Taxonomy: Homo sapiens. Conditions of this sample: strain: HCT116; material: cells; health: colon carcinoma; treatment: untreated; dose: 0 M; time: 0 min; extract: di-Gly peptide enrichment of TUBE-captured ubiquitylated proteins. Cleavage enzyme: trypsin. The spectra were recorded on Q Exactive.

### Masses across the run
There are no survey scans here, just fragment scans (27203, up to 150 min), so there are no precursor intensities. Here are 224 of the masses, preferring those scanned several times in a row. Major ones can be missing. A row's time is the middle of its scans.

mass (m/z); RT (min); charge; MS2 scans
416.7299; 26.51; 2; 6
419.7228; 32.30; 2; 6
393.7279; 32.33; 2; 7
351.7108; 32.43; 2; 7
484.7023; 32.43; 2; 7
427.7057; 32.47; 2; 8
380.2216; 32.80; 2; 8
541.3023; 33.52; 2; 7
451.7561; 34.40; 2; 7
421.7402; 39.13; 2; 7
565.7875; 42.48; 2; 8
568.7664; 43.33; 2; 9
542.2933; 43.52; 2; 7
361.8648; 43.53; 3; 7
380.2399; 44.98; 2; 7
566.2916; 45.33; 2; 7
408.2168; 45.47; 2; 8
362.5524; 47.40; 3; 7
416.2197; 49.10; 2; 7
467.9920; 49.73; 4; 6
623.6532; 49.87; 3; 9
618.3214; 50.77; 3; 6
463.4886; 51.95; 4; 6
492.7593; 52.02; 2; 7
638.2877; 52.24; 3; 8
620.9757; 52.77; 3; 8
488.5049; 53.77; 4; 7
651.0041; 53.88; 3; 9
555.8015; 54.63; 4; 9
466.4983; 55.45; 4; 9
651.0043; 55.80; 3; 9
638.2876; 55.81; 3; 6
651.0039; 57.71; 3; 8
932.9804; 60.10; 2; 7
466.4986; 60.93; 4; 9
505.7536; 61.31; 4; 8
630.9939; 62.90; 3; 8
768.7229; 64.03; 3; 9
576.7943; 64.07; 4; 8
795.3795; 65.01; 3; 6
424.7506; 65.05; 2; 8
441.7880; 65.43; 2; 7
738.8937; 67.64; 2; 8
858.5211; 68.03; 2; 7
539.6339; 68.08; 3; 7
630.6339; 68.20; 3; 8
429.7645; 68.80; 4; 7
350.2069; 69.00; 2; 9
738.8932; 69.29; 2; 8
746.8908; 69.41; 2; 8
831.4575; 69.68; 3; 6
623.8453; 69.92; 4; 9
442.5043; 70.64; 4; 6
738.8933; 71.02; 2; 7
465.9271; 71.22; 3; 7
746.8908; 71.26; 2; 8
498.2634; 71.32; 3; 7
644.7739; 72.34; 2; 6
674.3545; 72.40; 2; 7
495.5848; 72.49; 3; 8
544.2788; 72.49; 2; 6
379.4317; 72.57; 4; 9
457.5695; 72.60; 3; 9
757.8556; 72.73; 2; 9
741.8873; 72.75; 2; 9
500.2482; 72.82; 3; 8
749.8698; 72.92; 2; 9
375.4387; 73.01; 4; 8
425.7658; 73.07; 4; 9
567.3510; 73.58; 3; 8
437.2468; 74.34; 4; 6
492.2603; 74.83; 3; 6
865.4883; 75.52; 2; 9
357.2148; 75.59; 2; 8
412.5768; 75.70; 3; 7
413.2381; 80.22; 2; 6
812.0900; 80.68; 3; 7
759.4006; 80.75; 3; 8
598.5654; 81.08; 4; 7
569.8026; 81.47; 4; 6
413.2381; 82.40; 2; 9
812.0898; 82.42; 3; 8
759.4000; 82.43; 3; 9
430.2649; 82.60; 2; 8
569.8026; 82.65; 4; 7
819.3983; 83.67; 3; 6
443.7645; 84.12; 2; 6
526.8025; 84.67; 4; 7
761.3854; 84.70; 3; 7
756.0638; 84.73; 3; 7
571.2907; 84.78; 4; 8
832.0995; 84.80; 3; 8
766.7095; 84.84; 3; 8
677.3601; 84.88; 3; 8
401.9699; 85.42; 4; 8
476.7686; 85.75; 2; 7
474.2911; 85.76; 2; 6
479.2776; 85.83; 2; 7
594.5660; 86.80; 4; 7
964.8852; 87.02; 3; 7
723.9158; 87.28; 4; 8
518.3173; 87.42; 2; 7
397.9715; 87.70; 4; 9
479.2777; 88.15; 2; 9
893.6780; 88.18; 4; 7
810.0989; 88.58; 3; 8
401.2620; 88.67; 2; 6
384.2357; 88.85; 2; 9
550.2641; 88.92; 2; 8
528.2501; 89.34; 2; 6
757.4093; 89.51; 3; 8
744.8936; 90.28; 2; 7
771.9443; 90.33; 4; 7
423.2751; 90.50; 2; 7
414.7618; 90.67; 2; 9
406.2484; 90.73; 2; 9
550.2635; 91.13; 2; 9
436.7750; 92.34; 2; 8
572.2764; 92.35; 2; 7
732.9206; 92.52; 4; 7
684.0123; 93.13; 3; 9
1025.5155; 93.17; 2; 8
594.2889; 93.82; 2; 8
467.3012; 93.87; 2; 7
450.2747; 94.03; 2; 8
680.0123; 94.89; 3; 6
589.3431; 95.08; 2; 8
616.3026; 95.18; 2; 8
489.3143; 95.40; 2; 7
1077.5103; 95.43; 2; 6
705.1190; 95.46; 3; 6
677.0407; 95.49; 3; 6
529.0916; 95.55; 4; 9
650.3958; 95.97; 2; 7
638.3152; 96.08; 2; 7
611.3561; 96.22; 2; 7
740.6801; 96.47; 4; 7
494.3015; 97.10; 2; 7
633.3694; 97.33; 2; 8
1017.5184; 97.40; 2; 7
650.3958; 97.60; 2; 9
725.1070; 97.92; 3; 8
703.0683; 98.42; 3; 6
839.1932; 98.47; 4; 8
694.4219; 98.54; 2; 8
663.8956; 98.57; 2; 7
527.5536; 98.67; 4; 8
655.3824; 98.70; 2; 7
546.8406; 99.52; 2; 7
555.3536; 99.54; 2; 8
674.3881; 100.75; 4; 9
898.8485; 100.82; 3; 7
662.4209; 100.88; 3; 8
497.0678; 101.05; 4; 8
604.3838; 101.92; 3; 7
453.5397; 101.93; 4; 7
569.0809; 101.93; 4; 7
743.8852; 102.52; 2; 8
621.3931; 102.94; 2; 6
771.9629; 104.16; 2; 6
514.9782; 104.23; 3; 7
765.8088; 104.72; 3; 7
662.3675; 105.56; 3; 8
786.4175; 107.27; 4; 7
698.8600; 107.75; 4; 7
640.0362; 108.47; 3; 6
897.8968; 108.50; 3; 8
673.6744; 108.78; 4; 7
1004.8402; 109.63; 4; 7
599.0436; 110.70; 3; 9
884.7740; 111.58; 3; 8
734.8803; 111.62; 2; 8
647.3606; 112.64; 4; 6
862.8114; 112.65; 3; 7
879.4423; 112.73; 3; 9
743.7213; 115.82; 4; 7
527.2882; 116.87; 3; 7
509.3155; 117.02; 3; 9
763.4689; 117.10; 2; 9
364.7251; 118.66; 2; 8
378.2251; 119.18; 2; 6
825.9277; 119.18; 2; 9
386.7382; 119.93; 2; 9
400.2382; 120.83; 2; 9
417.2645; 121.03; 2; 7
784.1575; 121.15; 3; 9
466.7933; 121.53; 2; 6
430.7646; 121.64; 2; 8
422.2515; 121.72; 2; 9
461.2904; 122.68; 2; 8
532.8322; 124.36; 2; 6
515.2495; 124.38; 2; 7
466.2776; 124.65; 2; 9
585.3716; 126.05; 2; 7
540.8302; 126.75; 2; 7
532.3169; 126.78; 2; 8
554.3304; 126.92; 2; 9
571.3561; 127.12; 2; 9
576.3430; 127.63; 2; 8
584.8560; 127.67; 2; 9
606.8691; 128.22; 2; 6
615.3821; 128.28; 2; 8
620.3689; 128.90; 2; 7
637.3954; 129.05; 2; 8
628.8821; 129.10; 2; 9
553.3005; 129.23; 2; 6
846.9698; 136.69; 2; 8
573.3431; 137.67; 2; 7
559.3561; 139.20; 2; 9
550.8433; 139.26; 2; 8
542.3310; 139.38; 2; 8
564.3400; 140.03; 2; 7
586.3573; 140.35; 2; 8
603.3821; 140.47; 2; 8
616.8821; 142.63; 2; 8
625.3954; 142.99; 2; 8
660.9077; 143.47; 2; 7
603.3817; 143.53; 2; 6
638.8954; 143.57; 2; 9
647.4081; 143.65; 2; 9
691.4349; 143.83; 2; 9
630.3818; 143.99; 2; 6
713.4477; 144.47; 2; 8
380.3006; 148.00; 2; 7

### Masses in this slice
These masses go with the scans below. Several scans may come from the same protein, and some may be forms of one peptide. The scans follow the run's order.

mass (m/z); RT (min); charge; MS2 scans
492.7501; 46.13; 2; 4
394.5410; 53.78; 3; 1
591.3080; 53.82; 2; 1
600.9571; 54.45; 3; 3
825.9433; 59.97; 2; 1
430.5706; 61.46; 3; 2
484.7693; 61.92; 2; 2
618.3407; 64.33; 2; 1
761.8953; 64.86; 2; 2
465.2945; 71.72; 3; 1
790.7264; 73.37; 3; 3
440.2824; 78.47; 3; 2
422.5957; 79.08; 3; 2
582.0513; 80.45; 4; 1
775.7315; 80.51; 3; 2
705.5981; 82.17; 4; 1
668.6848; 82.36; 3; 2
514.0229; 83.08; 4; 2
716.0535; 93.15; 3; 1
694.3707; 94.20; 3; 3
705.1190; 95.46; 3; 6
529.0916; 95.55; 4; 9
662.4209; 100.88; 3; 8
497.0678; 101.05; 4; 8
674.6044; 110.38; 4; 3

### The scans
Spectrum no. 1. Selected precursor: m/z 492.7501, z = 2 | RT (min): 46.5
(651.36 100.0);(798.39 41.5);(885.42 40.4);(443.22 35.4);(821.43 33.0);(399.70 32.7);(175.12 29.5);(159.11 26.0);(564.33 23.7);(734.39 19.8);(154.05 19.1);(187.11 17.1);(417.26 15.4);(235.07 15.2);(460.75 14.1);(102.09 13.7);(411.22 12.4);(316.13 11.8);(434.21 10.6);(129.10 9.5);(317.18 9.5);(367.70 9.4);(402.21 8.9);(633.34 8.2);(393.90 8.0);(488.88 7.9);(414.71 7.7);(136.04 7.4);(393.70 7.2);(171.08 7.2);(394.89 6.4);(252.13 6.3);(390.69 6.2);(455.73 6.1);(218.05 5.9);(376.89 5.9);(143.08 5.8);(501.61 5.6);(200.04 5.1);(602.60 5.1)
What each peak is:
175.12 → y(1)
417.26 → y(2)
564.33 → y(3)
651.36 → y(4)
798.39 → y(5)
399.70 → y(5)^2
885.42 → y(6)
443.22 → y(6)^2
187.11 → b(2)
317.18 → y(4)-18^2
734.39 → y(5)-64
367.70 → y(5)-64^2
390.69 → y(5)-18^2
821.43 → y(6)-64
411.22 → y(6)-64^2
434.21 → y(6)-18^2
316.13 → b(3)-18
159.11 → a(2)
460.75 → precursor-64^2
235.07 → internal SM(ox)
Candidate: VSM(ox)SFK(gg)R
Match confidence: confident, 99%
Alternative assignments: -

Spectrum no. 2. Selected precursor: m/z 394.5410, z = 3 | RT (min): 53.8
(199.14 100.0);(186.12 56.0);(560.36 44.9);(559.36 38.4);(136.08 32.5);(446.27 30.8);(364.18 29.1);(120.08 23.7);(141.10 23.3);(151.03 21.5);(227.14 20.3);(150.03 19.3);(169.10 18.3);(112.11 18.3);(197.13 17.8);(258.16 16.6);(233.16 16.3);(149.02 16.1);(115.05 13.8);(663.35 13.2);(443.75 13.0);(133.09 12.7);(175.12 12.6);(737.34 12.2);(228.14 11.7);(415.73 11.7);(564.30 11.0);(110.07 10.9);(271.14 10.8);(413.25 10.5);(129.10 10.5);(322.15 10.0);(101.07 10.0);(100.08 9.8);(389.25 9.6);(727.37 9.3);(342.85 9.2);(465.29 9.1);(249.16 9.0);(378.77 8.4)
What each peak is:
175.12 → y(1)
322.15 → y(2)
564.30 → y(3)
727.37 → y(4)
364.18 → y(4)^2
258.16 → y(2)-64
186.12 → a(2)
101.07 → imm Q
136.08 → imm Y
Candidate: NVQLYK(gg)M(ox)R
Match confidence: fairly confident, 95%
Alternative assignments: -

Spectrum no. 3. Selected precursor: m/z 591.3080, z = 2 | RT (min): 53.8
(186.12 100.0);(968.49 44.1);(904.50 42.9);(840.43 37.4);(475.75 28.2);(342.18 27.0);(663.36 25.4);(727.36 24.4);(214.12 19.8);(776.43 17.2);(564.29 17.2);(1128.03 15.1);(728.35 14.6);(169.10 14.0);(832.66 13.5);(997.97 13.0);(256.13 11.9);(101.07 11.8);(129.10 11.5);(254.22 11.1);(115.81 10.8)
What each peak is:
564.29 → y(3)
727.36 → y(4)
840.43 → y(5)
968.49 → y(6)
214.12 → b(2)
342.18 → b(3)
663.36 → y(4)-64
904.50 → y(6)-64
186.12 → a(2)
101.07 → imm Q
Candidate: NVQLYK(gg)M(ox)R
Match confidence: confident, 99%
Alternative assignments: -

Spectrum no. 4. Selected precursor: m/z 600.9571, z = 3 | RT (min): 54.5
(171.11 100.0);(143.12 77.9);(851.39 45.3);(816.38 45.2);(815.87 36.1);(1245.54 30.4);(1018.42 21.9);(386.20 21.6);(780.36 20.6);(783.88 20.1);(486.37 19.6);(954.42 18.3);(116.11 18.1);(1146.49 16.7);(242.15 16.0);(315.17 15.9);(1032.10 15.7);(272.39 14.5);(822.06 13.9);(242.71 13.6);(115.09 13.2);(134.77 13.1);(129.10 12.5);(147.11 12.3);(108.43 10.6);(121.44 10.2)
What each peak is:
147.11 → y(1)
1018.42 → y(7)
1146.49 → y(8)
1245.54 → y(9)
780.36 → y(12)^2
815.87 → y(13)^2
851.39 → y(14)^2
171.11 → b(2)
242.15 → b(3)
129.10 → y(1)-18
954.42 → y(7)-64
783.88 → y(13)-64^2
143.12 → a(2)
315.17 → internal SNI
386.20 → internal ASNI
Candidate: VAASNIVQM(ox)K(gg)DDHDK
Match confidence: confident, 99%
Alternative assignments: -

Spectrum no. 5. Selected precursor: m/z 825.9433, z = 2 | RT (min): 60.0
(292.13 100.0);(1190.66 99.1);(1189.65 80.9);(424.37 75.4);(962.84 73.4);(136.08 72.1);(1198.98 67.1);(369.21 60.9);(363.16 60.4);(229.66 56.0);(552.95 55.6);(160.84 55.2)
What each peak is:
1189.65 → y(9)
292.13 → b(2)
363.16 → b(3)
136.08 → imm Y
1190.66 → y(9)+i
Candidate: YQAVTATLEEK(gg)RK
Match confidence: leaning, 65%
Alternative assignments: YQAVTATLEEKRK(gg) [doubtful, 25%]

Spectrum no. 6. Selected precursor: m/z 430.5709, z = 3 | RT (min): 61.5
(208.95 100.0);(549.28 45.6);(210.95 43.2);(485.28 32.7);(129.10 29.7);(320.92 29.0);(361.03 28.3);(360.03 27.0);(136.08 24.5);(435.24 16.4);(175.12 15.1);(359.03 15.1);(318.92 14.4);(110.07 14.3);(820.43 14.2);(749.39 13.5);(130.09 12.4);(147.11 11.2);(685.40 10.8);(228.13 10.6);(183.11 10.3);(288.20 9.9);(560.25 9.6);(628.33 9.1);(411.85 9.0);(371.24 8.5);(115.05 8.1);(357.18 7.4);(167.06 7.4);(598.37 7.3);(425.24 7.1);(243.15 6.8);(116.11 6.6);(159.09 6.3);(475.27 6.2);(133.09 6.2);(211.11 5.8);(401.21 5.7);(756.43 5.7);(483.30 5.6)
What each peak is:
175.12 → y(1)
288.20 → y(2)
435.24 → y(3)
549.28 → y(4)
749.39 → y(6)
820.43 → y(7)
228.13 → b(2)
371.24 → y(3)-64
485.28 → y(4)-64
598.37 → y(5)-64
685.40 → y(6)-64
756.43 → y(7)-64
211.11 → b(2)-17
401.21 → internal K(gg)AS
Candidate: LNK(gg)ASINM(ox)LR
Match confidence: confident, 99%
Alternative assignments: -

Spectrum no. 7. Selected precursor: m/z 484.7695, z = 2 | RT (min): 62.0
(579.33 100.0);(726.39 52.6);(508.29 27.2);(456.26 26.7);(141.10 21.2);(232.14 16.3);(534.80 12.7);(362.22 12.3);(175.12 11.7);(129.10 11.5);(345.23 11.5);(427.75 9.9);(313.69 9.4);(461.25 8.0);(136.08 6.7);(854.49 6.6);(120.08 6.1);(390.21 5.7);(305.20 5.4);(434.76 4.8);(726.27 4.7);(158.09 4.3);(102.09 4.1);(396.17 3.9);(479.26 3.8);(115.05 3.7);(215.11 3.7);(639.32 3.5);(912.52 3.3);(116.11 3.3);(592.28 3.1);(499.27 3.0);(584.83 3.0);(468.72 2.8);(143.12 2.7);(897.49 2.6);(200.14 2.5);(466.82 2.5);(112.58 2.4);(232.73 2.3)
What each peak is:
175.12 → y(1)
232.14 → y(2)
345.23 → y(3)
508.29 → y(4)
579.33 → y(5)
726.39 → y(6)
390.21 → b(2)
461.25 → b(3)
158.09 → y(1)-17
215.11 → y(2)-17
362.22 → a(2)
120.08 → imm F
136.08 → imm Y
Candidate: K(gg)FAYLGR
Match confidence: confident, 99%
Alternative assignments: -

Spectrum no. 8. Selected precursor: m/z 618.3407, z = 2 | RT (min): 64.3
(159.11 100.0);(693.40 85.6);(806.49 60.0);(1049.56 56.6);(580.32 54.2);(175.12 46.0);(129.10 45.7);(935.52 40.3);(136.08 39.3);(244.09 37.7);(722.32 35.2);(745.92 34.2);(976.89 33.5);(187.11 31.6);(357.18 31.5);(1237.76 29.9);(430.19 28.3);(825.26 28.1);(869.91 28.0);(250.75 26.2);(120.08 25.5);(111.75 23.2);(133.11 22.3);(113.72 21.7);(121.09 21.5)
What each peak is:
175.12 → y(1)
580.32 → y(3)
693.40 → y(4)
806.49 → y(5)
935.52 → y(6)
1049.56 → y(7)
187.11 → b(2)
430.19 → b(4)
159.11 → a(2)
244.09 → internal NE
357.18 → internal NEL
136.08 → imm Y
Candidate: SVNELIYK(gg)R
Match confidence: confident, 99%
Alternative assignments: -

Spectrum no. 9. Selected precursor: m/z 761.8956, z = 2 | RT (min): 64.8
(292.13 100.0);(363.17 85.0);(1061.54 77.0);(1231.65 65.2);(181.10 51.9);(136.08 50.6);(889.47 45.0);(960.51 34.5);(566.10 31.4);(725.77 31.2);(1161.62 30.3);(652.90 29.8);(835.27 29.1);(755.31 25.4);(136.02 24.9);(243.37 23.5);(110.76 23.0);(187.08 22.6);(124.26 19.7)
What each peak is:
889.47 → y(6)
960.51 → y(7)
1061.54 → y(8)
1231.65 → y(10)
292.13 → b(2)
363.17 → b(3)
136.08 → imm Y
Candidate: YQAVTATLEEK(gg)R
Match confidence: fairly confident, 90%
Alternative assignments: -

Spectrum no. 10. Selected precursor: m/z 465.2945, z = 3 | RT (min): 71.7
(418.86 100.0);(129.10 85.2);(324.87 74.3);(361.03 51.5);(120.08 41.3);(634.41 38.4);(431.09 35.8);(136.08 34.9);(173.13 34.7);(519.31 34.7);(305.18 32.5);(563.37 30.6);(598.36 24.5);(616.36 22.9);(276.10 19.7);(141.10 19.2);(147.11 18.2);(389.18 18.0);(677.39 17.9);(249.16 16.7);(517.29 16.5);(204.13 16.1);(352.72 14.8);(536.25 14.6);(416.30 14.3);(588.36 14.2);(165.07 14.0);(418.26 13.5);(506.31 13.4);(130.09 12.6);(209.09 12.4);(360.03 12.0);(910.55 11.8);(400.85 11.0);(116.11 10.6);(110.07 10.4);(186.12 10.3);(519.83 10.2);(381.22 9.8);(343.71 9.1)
What each peak is:
147.11 → y(1)
416.30 → y(3)
563.37 → y(4)
634.41 → y(5)
910.55 → y(7)
519.83 → y(8)^2
129.10 → y(1)-18
130.09 → y(1)-17
120.08 → imm F
136.08 → imm Y
Candidate: NKLKYLAFLRK
Match confidence: confident, 99%
Alternative assignments: -

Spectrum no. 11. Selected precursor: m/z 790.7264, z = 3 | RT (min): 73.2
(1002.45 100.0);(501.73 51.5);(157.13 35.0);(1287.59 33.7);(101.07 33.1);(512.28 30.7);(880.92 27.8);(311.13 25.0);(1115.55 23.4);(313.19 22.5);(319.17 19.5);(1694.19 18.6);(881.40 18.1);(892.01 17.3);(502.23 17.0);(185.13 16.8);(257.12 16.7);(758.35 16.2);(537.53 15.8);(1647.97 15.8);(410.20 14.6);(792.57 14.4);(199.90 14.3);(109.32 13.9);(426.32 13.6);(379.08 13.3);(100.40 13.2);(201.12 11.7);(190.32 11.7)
What each peak is:
319.17 → y(3)
1002.45 → y(8)
501.73 → y(8)^2
1115.55 → y(9)
1287.59 → y(11)
185.13 → b(2)
313.19 → b(3)
512.28 → b(5)
157.13 → a(2)
257.12 → internal QQ
502.23 → internal K(gg)DGS
101.07 → imm Q
Candidate: AIQQAVGSSLQGDLPNDK(gg)DGSR
Match confidence: fairly confident, 90%
Alternative assignments: -

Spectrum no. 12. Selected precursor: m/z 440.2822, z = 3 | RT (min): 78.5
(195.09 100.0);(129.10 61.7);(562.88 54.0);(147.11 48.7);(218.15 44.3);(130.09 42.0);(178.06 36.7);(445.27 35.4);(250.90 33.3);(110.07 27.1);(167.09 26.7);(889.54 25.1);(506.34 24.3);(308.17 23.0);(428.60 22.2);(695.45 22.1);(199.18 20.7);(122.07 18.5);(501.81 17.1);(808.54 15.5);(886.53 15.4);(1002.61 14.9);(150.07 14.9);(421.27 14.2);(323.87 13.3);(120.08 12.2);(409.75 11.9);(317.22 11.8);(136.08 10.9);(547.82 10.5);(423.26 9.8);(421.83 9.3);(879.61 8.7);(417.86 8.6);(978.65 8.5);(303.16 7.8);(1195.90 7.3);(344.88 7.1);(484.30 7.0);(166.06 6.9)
What each peak is:
147.11 → y(1)
218.15 → y(2)
317.22 → y(3)
506.34 → y(10)^2
562.88 → y(11)^2
421.27 → y(12)^3
195.09 → b(2)
308.17 → b(3)
409.75 → b(8)^2
889.54 → b(9)
445.27 → b(9)^2
1002.61 → b(10)
501.81 → b(10)^2
129.10 → y(1)-18
130.09 → y(1)-17
167.09 → a(2)
110.07 → imm H
Candidate: GHLLGRLAAIVAK
Match confidence: confident, 99%
Alternative assignments: -

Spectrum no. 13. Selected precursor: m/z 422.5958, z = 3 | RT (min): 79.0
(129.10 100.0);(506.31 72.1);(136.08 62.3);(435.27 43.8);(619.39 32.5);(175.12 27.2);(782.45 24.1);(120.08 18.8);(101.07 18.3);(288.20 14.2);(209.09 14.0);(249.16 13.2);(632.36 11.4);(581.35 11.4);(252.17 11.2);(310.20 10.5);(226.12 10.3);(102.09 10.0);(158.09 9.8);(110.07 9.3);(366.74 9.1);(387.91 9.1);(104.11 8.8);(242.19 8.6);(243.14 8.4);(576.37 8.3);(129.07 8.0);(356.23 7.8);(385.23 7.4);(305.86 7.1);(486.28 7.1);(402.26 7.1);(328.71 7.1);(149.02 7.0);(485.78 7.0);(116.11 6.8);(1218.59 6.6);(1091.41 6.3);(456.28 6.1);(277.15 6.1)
Compared with scan 10, the neutral mass is about 128.10 Da lighter. Shifted by that mass: that scan's y(3) to 288.20 (y(2) here), y(4) to 435.27 (y(3) here), y(5) to 506.31 (y(4) here), y(7) to 782.45 (y(6) here).
What each peak is:
175.12 → y(1)
288.20 → y(2)
435.27 → y(3)
506.31 → y(4)
619.39 → y(5)
310.20 → y(5)^2
782.45 → y(6)
576.37 → y(9)^2
243.14 → b(2)
356.23 → b(3)
158.09 → y(1)-17
226.12 → b(2)-17
242.19 → internal KL
249.16 → internal YL-28
277.15 → internal YL
120.08 → imm F
136.08 → imm Y
Candidate: NKLKYLAFLR
Match confidence: confident, 99%
Alternative assignments: -

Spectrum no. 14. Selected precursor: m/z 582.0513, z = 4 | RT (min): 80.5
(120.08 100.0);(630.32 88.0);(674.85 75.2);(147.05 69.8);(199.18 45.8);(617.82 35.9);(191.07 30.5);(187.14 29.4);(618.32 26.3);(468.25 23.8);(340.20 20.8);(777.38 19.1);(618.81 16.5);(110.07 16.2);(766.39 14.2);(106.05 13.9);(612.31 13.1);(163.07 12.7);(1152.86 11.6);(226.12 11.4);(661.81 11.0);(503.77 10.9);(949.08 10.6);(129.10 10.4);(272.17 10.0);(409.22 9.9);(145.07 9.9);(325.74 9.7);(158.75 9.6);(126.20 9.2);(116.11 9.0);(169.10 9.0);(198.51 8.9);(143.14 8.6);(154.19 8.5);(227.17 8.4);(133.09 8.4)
What each peak is:
106.05 → y(1)
163.07 → y(2)
630.32 → y(5)
777.38 → y(6)
227.17 → b(2)
503.77 → b(9)^2
617.82 → b(11)^2
674.85 → b(12)^2
612.31 → y(5)-18
766.39 → b(14)-17^2
199.18 → a(2)
340.20 → internal PK(gg)
468.25 → internal PK(gg)Q
110.07 → imm H
120.08 → imm F
Candidate: IIDKNGIHDLDNISFPK(gg)QGS
Match confidence: fairly confident, 90%
Alternative assignments: -

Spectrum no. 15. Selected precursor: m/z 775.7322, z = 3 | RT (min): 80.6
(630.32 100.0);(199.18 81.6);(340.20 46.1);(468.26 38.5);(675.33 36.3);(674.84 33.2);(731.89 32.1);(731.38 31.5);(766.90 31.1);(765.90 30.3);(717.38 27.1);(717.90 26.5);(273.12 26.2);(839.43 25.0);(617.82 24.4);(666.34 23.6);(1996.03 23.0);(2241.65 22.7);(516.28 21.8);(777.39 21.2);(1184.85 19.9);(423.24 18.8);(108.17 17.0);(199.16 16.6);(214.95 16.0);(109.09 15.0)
The same neutral mass as scan 14, in a different charge state and at about the same time. Shared peaks include that scan's b(11)^2, b(12)^2, y(5) and y(6).
What each peak is:
630.32 → y(5)
777.39 → y(6)
617.82 → b(11)^2
674.84 → b(12)^2
731.38 → b(13)^2
273.12 → y(3)-18
666.34 → b(12)-17^2
765.90 → b(14)-18^2
839.43 → b(15)-18^2
199.18 → a(2)
340.20 → internal PK(gg)
468.26 → internal PK(gg)Q
731.89 → b(13)^2+i
Candidate: IIDKNGIHDLDNISFPK(gg)QGS
Match confidence: fairly confident, 90%
Alternative assignments: -

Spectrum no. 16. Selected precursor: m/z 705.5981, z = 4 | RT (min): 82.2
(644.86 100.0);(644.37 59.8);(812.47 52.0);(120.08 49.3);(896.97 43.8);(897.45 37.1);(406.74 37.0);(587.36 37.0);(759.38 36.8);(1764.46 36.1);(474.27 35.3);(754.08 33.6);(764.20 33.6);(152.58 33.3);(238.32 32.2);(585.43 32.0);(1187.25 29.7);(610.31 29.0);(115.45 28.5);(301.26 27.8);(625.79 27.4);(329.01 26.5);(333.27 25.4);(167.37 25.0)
What each peak is:
474.27 → y(3)
587.36 → y(4)
812.47 → y(6)
406.74 → y(6)^2
644.37 → y(11)^2
759.38 → y(13)^2
896.97 → y(15)^2
120.08 → imm F
Candidate: QLEALENDNFQDDPHAGLPQLGK(gg)R
Match confidence: tentative, 60%
Alternative assignments: none of these [tentative, 40%]

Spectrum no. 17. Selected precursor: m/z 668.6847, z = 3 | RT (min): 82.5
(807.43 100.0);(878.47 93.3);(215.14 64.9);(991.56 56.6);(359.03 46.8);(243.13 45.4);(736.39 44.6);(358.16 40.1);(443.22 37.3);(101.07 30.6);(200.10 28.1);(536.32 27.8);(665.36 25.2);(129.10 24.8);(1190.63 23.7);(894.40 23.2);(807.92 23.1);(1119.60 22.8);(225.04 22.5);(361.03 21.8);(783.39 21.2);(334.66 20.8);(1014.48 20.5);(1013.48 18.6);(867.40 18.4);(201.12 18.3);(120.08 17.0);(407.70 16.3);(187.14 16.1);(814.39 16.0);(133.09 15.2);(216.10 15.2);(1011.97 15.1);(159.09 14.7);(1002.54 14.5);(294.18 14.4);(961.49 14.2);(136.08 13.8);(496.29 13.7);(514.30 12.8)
What each peak is:
294.18 → y(2)
536.32 → y(3)
665.36 → y(4)
736.39 → y(5)
807.43 → y(6)
878.47 → y(7)
991.56 → y(8)
496.29 → y(8)^2
1119.60 → y(9)
1190.63 → y(10)
243.13 → b(2)
358.16 → b(3)
814.39 → b(7)
1013.48 → b(9)
129.10 → y(1)-18
215.14 → a(2)
200.10 → internal QA
201.12 → internal LS
101.07 → imm Q
120.08 → imm F
1014.48 → b(9)+i
Candidate: IEDLSQQAQLAAAEK(gg)FK
Match confidence: confident, 99%
Alternative assignments: -

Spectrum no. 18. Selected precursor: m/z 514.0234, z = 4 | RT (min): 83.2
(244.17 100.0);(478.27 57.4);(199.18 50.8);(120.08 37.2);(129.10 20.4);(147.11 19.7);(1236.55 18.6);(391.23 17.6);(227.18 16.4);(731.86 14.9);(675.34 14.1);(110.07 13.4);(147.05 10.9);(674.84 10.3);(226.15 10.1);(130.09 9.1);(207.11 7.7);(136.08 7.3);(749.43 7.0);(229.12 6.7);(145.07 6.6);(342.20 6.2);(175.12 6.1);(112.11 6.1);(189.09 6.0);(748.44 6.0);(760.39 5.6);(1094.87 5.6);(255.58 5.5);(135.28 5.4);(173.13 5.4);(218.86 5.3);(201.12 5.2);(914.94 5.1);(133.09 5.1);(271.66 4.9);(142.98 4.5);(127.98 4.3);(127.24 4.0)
What each peak is:
147.11 → y(1)
244.17 → y(2)
391.23 → y(3)
478.27 → y(4)
227.18 → b(2)
342.20 → b(3)
674.84 → b(11)^2
129.10 → y(1)-18
130.09 → y(1)-17
226.15 → y(2)-18
199.18 → a(2)
173.13 → internal IS-28
201.12 → internal IS
229.12 → internal ID
110.07 → imm H
120.08 → imm F
675.34 → b(11)^2+i
Candidate: IIDK(gg)NGIHDLDNISFPK
Match confidence: confident, 99%
Alternative assignments: -

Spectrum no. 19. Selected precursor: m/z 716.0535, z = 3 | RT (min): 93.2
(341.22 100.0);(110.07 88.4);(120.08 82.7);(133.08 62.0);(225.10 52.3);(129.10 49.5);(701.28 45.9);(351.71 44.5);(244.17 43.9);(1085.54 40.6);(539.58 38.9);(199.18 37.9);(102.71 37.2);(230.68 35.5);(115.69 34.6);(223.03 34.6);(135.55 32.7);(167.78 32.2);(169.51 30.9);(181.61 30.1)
What each peak is:
244.17 → y(2)
341.22 → y(3)
1085.54 → y(9)
225.10 → b(2)
351.71 → b(6)^2
129.10 → y(1)-18
110.07 → imm H
120.08 → imm F
Candidate: HSLVHKVFLDFFTYAPPK
Match confidence: fairly confident, 90%
Alternative assignments: -

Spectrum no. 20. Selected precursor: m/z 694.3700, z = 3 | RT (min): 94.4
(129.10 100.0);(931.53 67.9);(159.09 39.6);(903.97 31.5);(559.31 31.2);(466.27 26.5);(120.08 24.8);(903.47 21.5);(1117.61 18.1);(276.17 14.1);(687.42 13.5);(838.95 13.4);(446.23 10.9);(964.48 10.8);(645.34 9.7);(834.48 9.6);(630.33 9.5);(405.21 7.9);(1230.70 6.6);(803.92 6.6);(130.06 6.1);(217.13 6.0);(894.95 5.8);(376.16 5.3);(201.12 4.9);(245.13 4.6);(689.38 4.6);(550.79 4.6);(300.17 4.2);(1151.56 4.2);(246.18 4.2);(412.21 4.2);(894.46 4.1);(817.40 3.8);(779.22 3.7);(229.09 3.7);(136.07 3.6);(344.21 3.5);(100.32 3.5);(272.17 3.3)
What each peak is:
272.17 → y(2)
446.23 → y(4)
559.31 → y(5)
687.42 → y(6)
344.21 → y(6)^2
834.48 → y(7)
931.53 → y(8)
466.27 → y(8)^2
1117.61 → y(9)
1230.70 → y(10)
689.38 → y(11)^2
838.95 → y(14)^2
903.47 → y(15)^2
645.34 → y(16)^3
276.17 → b(2)
405.21 → b(3)
964.48 → b(8)
550.79 → y(9)-17^2
894.46 → y(15)-18^2
894.95 → y(15)-17^2
201.12 → internal LS
217.13 → internal PF-28
229.09 → internal NN
245.13 → internal PF
300.17 → internal LW
376.16 → internal NNF
120.08 → imm F
159.09 → imm W
903.97 → y(15)^2+i
Candidate: FKEANNFLWPFKLSSPR
Match confidence: confident, 99%
Alternative assignments: -

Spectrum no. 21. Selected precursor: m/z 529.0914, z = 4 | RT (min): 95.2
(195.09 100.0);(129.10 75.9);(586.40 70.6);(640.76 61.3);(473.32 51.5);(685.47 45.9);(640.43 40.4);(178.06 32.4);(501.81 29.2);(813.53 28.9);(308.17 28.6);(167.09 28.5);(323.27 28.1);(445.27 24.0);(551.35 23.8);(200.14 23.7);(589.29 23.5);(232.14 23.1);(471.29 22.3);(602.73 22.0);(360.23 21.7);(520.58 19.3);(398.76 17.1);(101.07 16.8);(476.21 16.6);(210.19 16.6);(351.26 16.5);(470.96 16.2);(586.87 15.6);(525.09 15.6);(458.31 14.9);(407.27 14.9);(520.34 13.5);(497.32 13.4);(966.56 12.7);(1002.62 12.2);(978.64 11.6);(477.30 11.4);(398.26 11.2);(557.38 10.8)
Against scan 12, this peptide measures about 794.51 Da heavier. The peaks in common include scan 12's b(2), b(3), b(9)^2, b(10) and b(10)^2.
What each peak is:
360.23 → y(3)
473.32 → y(4)
586.40 → y(5)
685.47 → y(6)
813.53 → y(7)
407.27 → y(7)^2
602.73 → y(17)^3
640.43 → y(18)^3
195.09 → b(2)
308.17 → b(3)
445.27 → b(9)^2
1002.62 → b(10)
501.81 → b(10)^2
551.35 → b(11)^2
586.87 → b(12)^2
129.10 → y(1)-18
398.76 → y(7)-17^2
167.09 → a(2)
200.14 → internal AK
101.07 → imm Q
640.76 → y(18)^3+i
Candidate: GHLLGRLAAIVAKQVLLGRK
Match confidence: confident, 99%
Alternative assignments: -

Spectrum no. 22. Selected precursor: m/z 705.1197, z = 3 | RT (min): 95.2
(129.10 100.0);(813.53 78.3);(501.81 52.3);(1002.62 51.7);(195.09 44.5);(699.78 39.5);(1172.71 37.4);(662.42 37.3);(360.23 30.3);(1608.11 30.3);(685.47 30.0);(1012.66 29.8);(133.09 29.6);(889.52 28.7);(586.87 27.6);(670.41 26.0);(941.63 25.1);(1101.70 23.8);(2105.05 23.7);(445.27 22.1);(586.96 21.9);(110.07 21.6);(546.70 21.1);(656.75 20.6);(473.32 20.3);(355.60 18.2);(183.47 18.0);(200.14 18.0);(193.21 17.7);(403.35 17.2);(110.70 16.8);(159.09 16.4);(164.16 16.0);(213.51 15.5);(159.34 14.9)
Same neutral mass as scan 21, at another charge and at about the same time. Recurring here: that scan's b(9)^2, b(10), b(10)^2, b(12)^2, y(3), y(4), y(6) and y(7).
What each peak is:
360.23 → y(3)
473.32 → y(4)
685.47 → y(6)
813.53 → y(7)
941.63 → y(8)
1012.66 → y(9)
195.09 → b(2)
889.52 → b(9)
445.27 → b(9)^2
1002.62 → b(10)
501.81 → b(10)^2
1101.70 → b(11)
1172.71 → b(12)
586.87 → b(12)^2
129.10 → y(1)-18
200.14 → internal AK
110.07 → imm H
Candidate: GHLLGRLAAIVAKQVLLGRK
Match confidence: fairly confident, 90%
Alternative assignments: -

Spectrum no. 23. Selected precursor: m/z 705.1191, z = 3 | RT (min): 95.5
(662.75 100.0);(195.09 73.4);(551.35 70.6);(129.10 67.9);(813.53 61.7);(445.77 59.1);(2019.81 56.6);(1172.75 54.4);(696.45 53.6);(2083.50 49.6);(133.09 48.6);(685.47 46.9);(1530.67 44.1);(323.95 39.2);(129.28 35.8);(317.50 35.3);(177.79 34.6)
The same neutral mass as scan 21, in a different charge state and at about the same time. Recurring here: that scan's b(2), b(11)^2, y(6) and y(7).
What each peak is:
685.47 → y(6)
813.53 → y(7)
195.09 → b(2)
551.35 → b(11)^2
1172.75 → b(12)
129.10 → y(1)-18
Candidate: GHLLGRLAAIVAKQVLLGRK
Match confidence: fairly confident, 90%
Alternative assignments: -

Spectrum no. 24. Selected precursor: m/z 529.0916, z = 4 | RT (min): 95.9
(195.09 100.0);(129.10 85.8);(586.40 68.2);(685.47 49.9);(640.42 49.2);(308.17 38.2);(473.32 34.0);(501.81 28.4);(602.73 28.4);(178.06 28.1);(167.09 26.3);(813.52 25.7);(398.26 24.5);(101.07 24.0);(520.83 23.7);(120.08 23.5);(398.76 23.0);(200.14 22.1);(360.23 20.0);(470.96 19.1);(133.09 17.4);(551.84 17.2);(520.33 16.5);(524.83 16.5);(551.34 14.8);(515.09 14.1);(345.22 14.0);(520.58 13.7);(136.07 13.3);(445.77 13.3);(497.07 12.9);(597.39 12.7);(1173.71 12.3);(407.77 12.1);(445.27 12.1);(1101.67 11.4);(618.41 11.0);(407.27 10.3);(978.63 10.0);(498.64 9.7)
Same neutral mass as scan 22, at another charge. Shared peaks include that scan's b(2), b(9)^2, b(10)^2, y(3), y(4), y(6) and y(7).
What each peak is:
360.23 → y(3)
473.32 → y(4)
586.40 → y(5)
685.47 → y(6)
813.52 → y(7)
407.27 → y(7)^2
602.73 → y(17)^3
640.42 → y(18)^3
195.09 → b(2)
308.17 → b(3)
445.27 → b(9)^2
501.81 → b(10)^2
1101.67 → b(11)
551.34 → b(11)^2
129.10 → y(1)-18
398.76 → y(7)-17^2
167.09 → a(2)
524.83 → precursor-17^4
200.14 → internal AK
101.07 → imm Q
445.77 → b(9)^2+i
551.84 → b(11)^2+i
Candidate: GHLLGRLAAIVAKQVLLGRK
Match confidence: confident, 99%
Alternative assignments: -

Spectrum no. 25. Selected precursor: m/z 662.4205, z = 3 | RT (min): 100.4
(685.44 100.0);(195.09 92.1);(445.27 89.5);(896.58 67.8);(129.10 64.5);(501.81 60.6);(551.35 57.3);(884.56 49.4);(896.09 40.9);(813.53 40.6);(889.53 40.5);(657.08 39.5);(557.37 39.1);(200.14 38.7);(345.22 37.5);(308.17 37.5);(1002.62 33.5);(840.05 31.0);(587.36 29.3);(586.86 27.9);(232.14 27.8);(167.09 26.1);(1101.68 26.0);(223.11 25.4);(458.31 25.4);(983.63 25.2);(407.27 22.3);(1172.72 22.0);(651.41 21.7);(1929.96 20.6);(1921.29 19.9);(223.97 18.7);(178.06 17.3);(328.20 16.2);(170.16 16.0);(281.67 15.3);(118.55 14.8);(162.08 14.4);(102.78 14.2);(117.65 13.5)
Relative to scan 23, this peptide measures about 128.10 Da lighter. The peaks in common include scan 23's b(2) and b(11)^2. Shifted by that mass: scan 23's y(6) to 557.37 (y(5) here), y(7) to 685.44 (y(6) here).
What each peak is:
232.14 → y(2)
345.22 → y(3)
458.31 → y(4)
557.37 → y(5)
685.44 → y(6)
813.53 → y(7)
407.27 → y(7)^2
884.56 → y(8)
983.63 → y(9)
896.09 → y(17)^2
195.09 → b(2)
308.17 → b(3)
889.53 → b(9)
445.27 → b(9)^2
1002.62 → b(10)
501.81 → b(10)^2
1101.68 → b(11)
551.35 → b(11)^2
1172.72 → b(12)
586.86 → b(12)^2
328.20 → y(3)-17
167.09 → a(2)
200.14 → internal AK
587.36 → b(12)^2+i
896.58 → y(17)^2+i
Candidate: GHLLGRLAAIVAKQVLLGR
Match confidence: confident, 99%
Alternative assignments: -

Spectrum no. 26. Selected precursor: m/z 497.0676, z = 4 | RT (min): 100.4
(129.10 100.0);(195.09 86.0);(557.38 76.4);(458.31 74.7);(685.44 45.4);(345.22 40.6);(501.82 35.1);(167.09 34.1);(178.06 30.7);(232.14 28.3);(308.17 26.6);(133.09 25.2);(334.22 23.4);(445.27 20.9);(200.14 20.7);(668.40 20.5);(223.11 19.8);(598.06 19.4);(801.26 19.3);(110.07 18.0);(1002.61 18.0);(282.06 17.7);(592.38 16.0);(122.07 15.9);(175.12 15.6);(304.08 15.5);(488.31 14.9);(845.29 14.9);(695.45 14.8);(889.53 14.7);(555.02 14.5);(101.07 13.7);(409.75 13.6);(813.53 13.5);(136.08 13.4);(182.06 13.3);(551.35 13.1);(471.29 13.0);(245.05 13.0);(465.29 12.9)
The same neutral mass as scan 25, in a different charge state and at about the same time. Recurring here: scan 25's b(10)^2, b(11)^2, y(2), y(3), y(4), y(5), y(6) and y(7).
What each peak is:
175.12 → y(1)
232.14 → y(2)
345.22 → y(3)
458.31 → y(4)
557.38 → y(5)
685.44 → y(6)
813.53 → y(7)
195.09 → b(2)
308.17 → b(3)
409.75 → b(8)^2
889.53 → b(9)
445.27 → b(9)^2
1002.61 → b(10)
501.82 → b(10)^2
551.35 → b(11)^2
668.40 → y(6)-17
167.09 → a(2)
200.14 → internal AK
101.07 → imm Q
110.07 → imm H
Candidate: GHLLGRLAAIVAKQVLLGR
Match confidence: confident, 99%
Alternative assignments: -

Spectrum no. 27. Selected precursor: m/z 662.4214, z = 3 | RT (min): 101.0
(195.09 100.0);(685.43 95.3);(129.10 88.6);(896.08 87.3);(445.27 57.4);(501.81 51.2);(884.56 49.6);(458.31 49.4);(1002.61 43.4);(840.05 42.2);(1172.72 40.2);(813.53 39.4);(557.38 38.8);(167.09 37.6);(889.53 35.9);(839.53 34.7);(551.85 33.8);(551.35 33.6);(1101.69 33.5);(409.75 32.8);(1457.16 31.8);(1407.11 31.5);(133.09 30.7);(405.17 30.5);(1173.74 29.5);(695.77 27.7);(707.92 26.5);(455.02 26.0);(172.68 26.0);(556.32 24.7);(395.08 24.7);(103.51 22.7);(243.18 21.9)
The same neutral mass as scan 26, in a different charge state. The peaks in common include that scan's b(9)^2, b(10), b(10)^2, b(11)^2, y(4), y(5), y(6) and y(7).
What each peak is:
458.31 → y(4)
557.38 → y(5)
685.43 → y(6)
813.53 → y(7)
884.56 → y(8)
839.53 → y(16)^2
896.08 → y(17)^2
195.09 → b(2)
409.75 → b(8)^2
889.53 → b(9)
445.27 → b(9)^2
1002.61 → b(10)
501.81 → b(10)^2
1101.69 → b(11)
551.35 → b(11)^2
1172.72 → b(12)
167.09 → a(2)
Candidate: GHLLGRLAAIVAKQVLLGR
Match confidence: confident, 99%
Alternative assignments: -

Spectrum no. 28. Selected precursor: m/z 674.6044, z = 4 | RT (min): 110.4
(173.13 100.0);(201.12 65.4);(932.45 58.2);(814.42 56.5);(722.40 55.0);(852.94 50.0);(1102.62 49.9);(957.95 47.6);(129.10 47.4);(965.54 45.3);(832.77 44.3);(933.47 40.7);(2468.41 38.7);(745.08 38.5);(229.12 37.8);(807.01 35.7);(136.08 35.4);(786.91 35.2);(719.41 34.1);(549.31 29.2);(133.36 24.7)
What each peak is:
965.54 → y(8)
1102.62 → y(9)
722.40 → y(12)^2
786.91 → y(13)^2
932.45 → y(15)^2
201.12 → b(2)
549.31 → b(5)
719.41 → b(7)
173.13 → a(2)
229.12 → internal DL
136.08 → imm Y
Candidate: SLGKYGIIC(cam)MEDLIHEIYTVGKR
Match confidence: fairly confident, 90%
Alternative assignments: -

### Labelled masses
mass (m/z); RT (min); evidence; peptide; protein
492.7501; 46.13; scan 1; VSM(ox)SFK(gg)R; LAPTM4A
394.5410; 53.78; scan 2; NVQLYK(gg)M(ox)R; PSMB2
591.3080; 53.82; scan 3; NVQLYK(gg)M(ox)R; PSMB2
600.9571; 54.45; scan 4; VAASNIVQM(ox)K(gg)DDHDK; PSMB2
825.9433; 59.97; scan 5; YQAVTATLEEK(gg)RK (site uncertain); RPL13A (or a close relative)
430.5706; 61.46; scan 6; LNK(gg)ASINM(ox)LR; RPL7
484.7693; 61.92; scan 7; K(gg)FAYLGR; RPL13A
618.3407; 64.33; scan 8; SVNELIYK(gg)R; RPL7
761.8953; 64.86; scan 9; YQAVTATLEEK(gg)R; RPL13A (or a close relative)
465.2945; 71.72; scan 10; NKLKYLAFLRK; RPL13A
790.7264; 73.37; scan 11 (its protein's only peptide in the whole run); AIQQAVGSSLQGDLPNDK(gg)DGSR; SCAF1 (rests on one peptide)
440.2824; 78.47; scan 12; GHLLGRLAAIVAK; RPL13A
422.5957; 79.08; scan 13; NKLKYLAFLR; RPL13A
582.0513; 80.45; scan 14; IIDKNGIHDLDNISFPK(gg)QGS; PSMB2
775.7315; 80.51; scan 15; IIDKNGIHDLDNISFPK(gg)QGS; PSMB2
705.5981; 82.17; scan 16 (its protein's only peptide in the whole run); QLEALENDNFQDDPHAGLPQLGK(gg)R (uncertain); ZNHIT1, if the peptide is right (rests on one peptide)
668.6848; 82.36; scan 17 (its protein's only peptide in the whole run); IEDLSQQAQLAAAEK(gg)FK; NACA (rests on one peptide)
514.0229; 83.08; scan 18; IIDK(gg)NGIHDLDNISFPK; PSMB2
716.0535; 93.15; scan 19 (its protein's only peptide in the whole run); HSLVHKVFLDFFTYAPPK; PUM3 (rests on one peptide)
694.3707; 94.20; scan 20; FKEANNFLWPFKLSSPR; RPL7
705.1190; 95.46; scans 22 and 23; GHLLGRLAAIVAKQVLLGRK; RPL13A
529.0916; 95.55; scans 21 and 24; GHLLGRLAAIVAKQVLLGRK; RPL13A
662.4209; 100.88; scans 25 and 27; GHLLGRLAAIVAKQVLLGR; RPL13A
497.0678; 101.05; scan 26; GHLLGRLAAIVAKQVLLGR; RPL13A
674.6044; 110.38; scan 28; SLGKYGIIC(cam)MEDLIHEIYTVGKR; RPL7

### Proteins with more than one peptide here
- Scans 2, 3, 4, 14, 15 and 18: 4 peptides of Proteasome subunit beta type-2 (PSMB2, P49721). These scans cover residues 20-34, 63-70 and 182-201 of its 201 residues.
- Scans 5, 7, 9, 10, 12, 13, 21, 22, 23, 24, 25, 26 and 27: 8 peptides of Large ribosomal subunit protein uL13 (RPL13A, P40429). These scans cover residues 13-32, 50-60, 134-140 and 149-161 of its 203 residues. 2 of the peptides could also come from a close relative.
- Scans 6, 8, 20 and 28: 4 peptides of Large ribosomal subunit protein uL30 (RPL7, P18124). These scans cover residues 125-134, 149-157 and 178-217 of its 248 residues.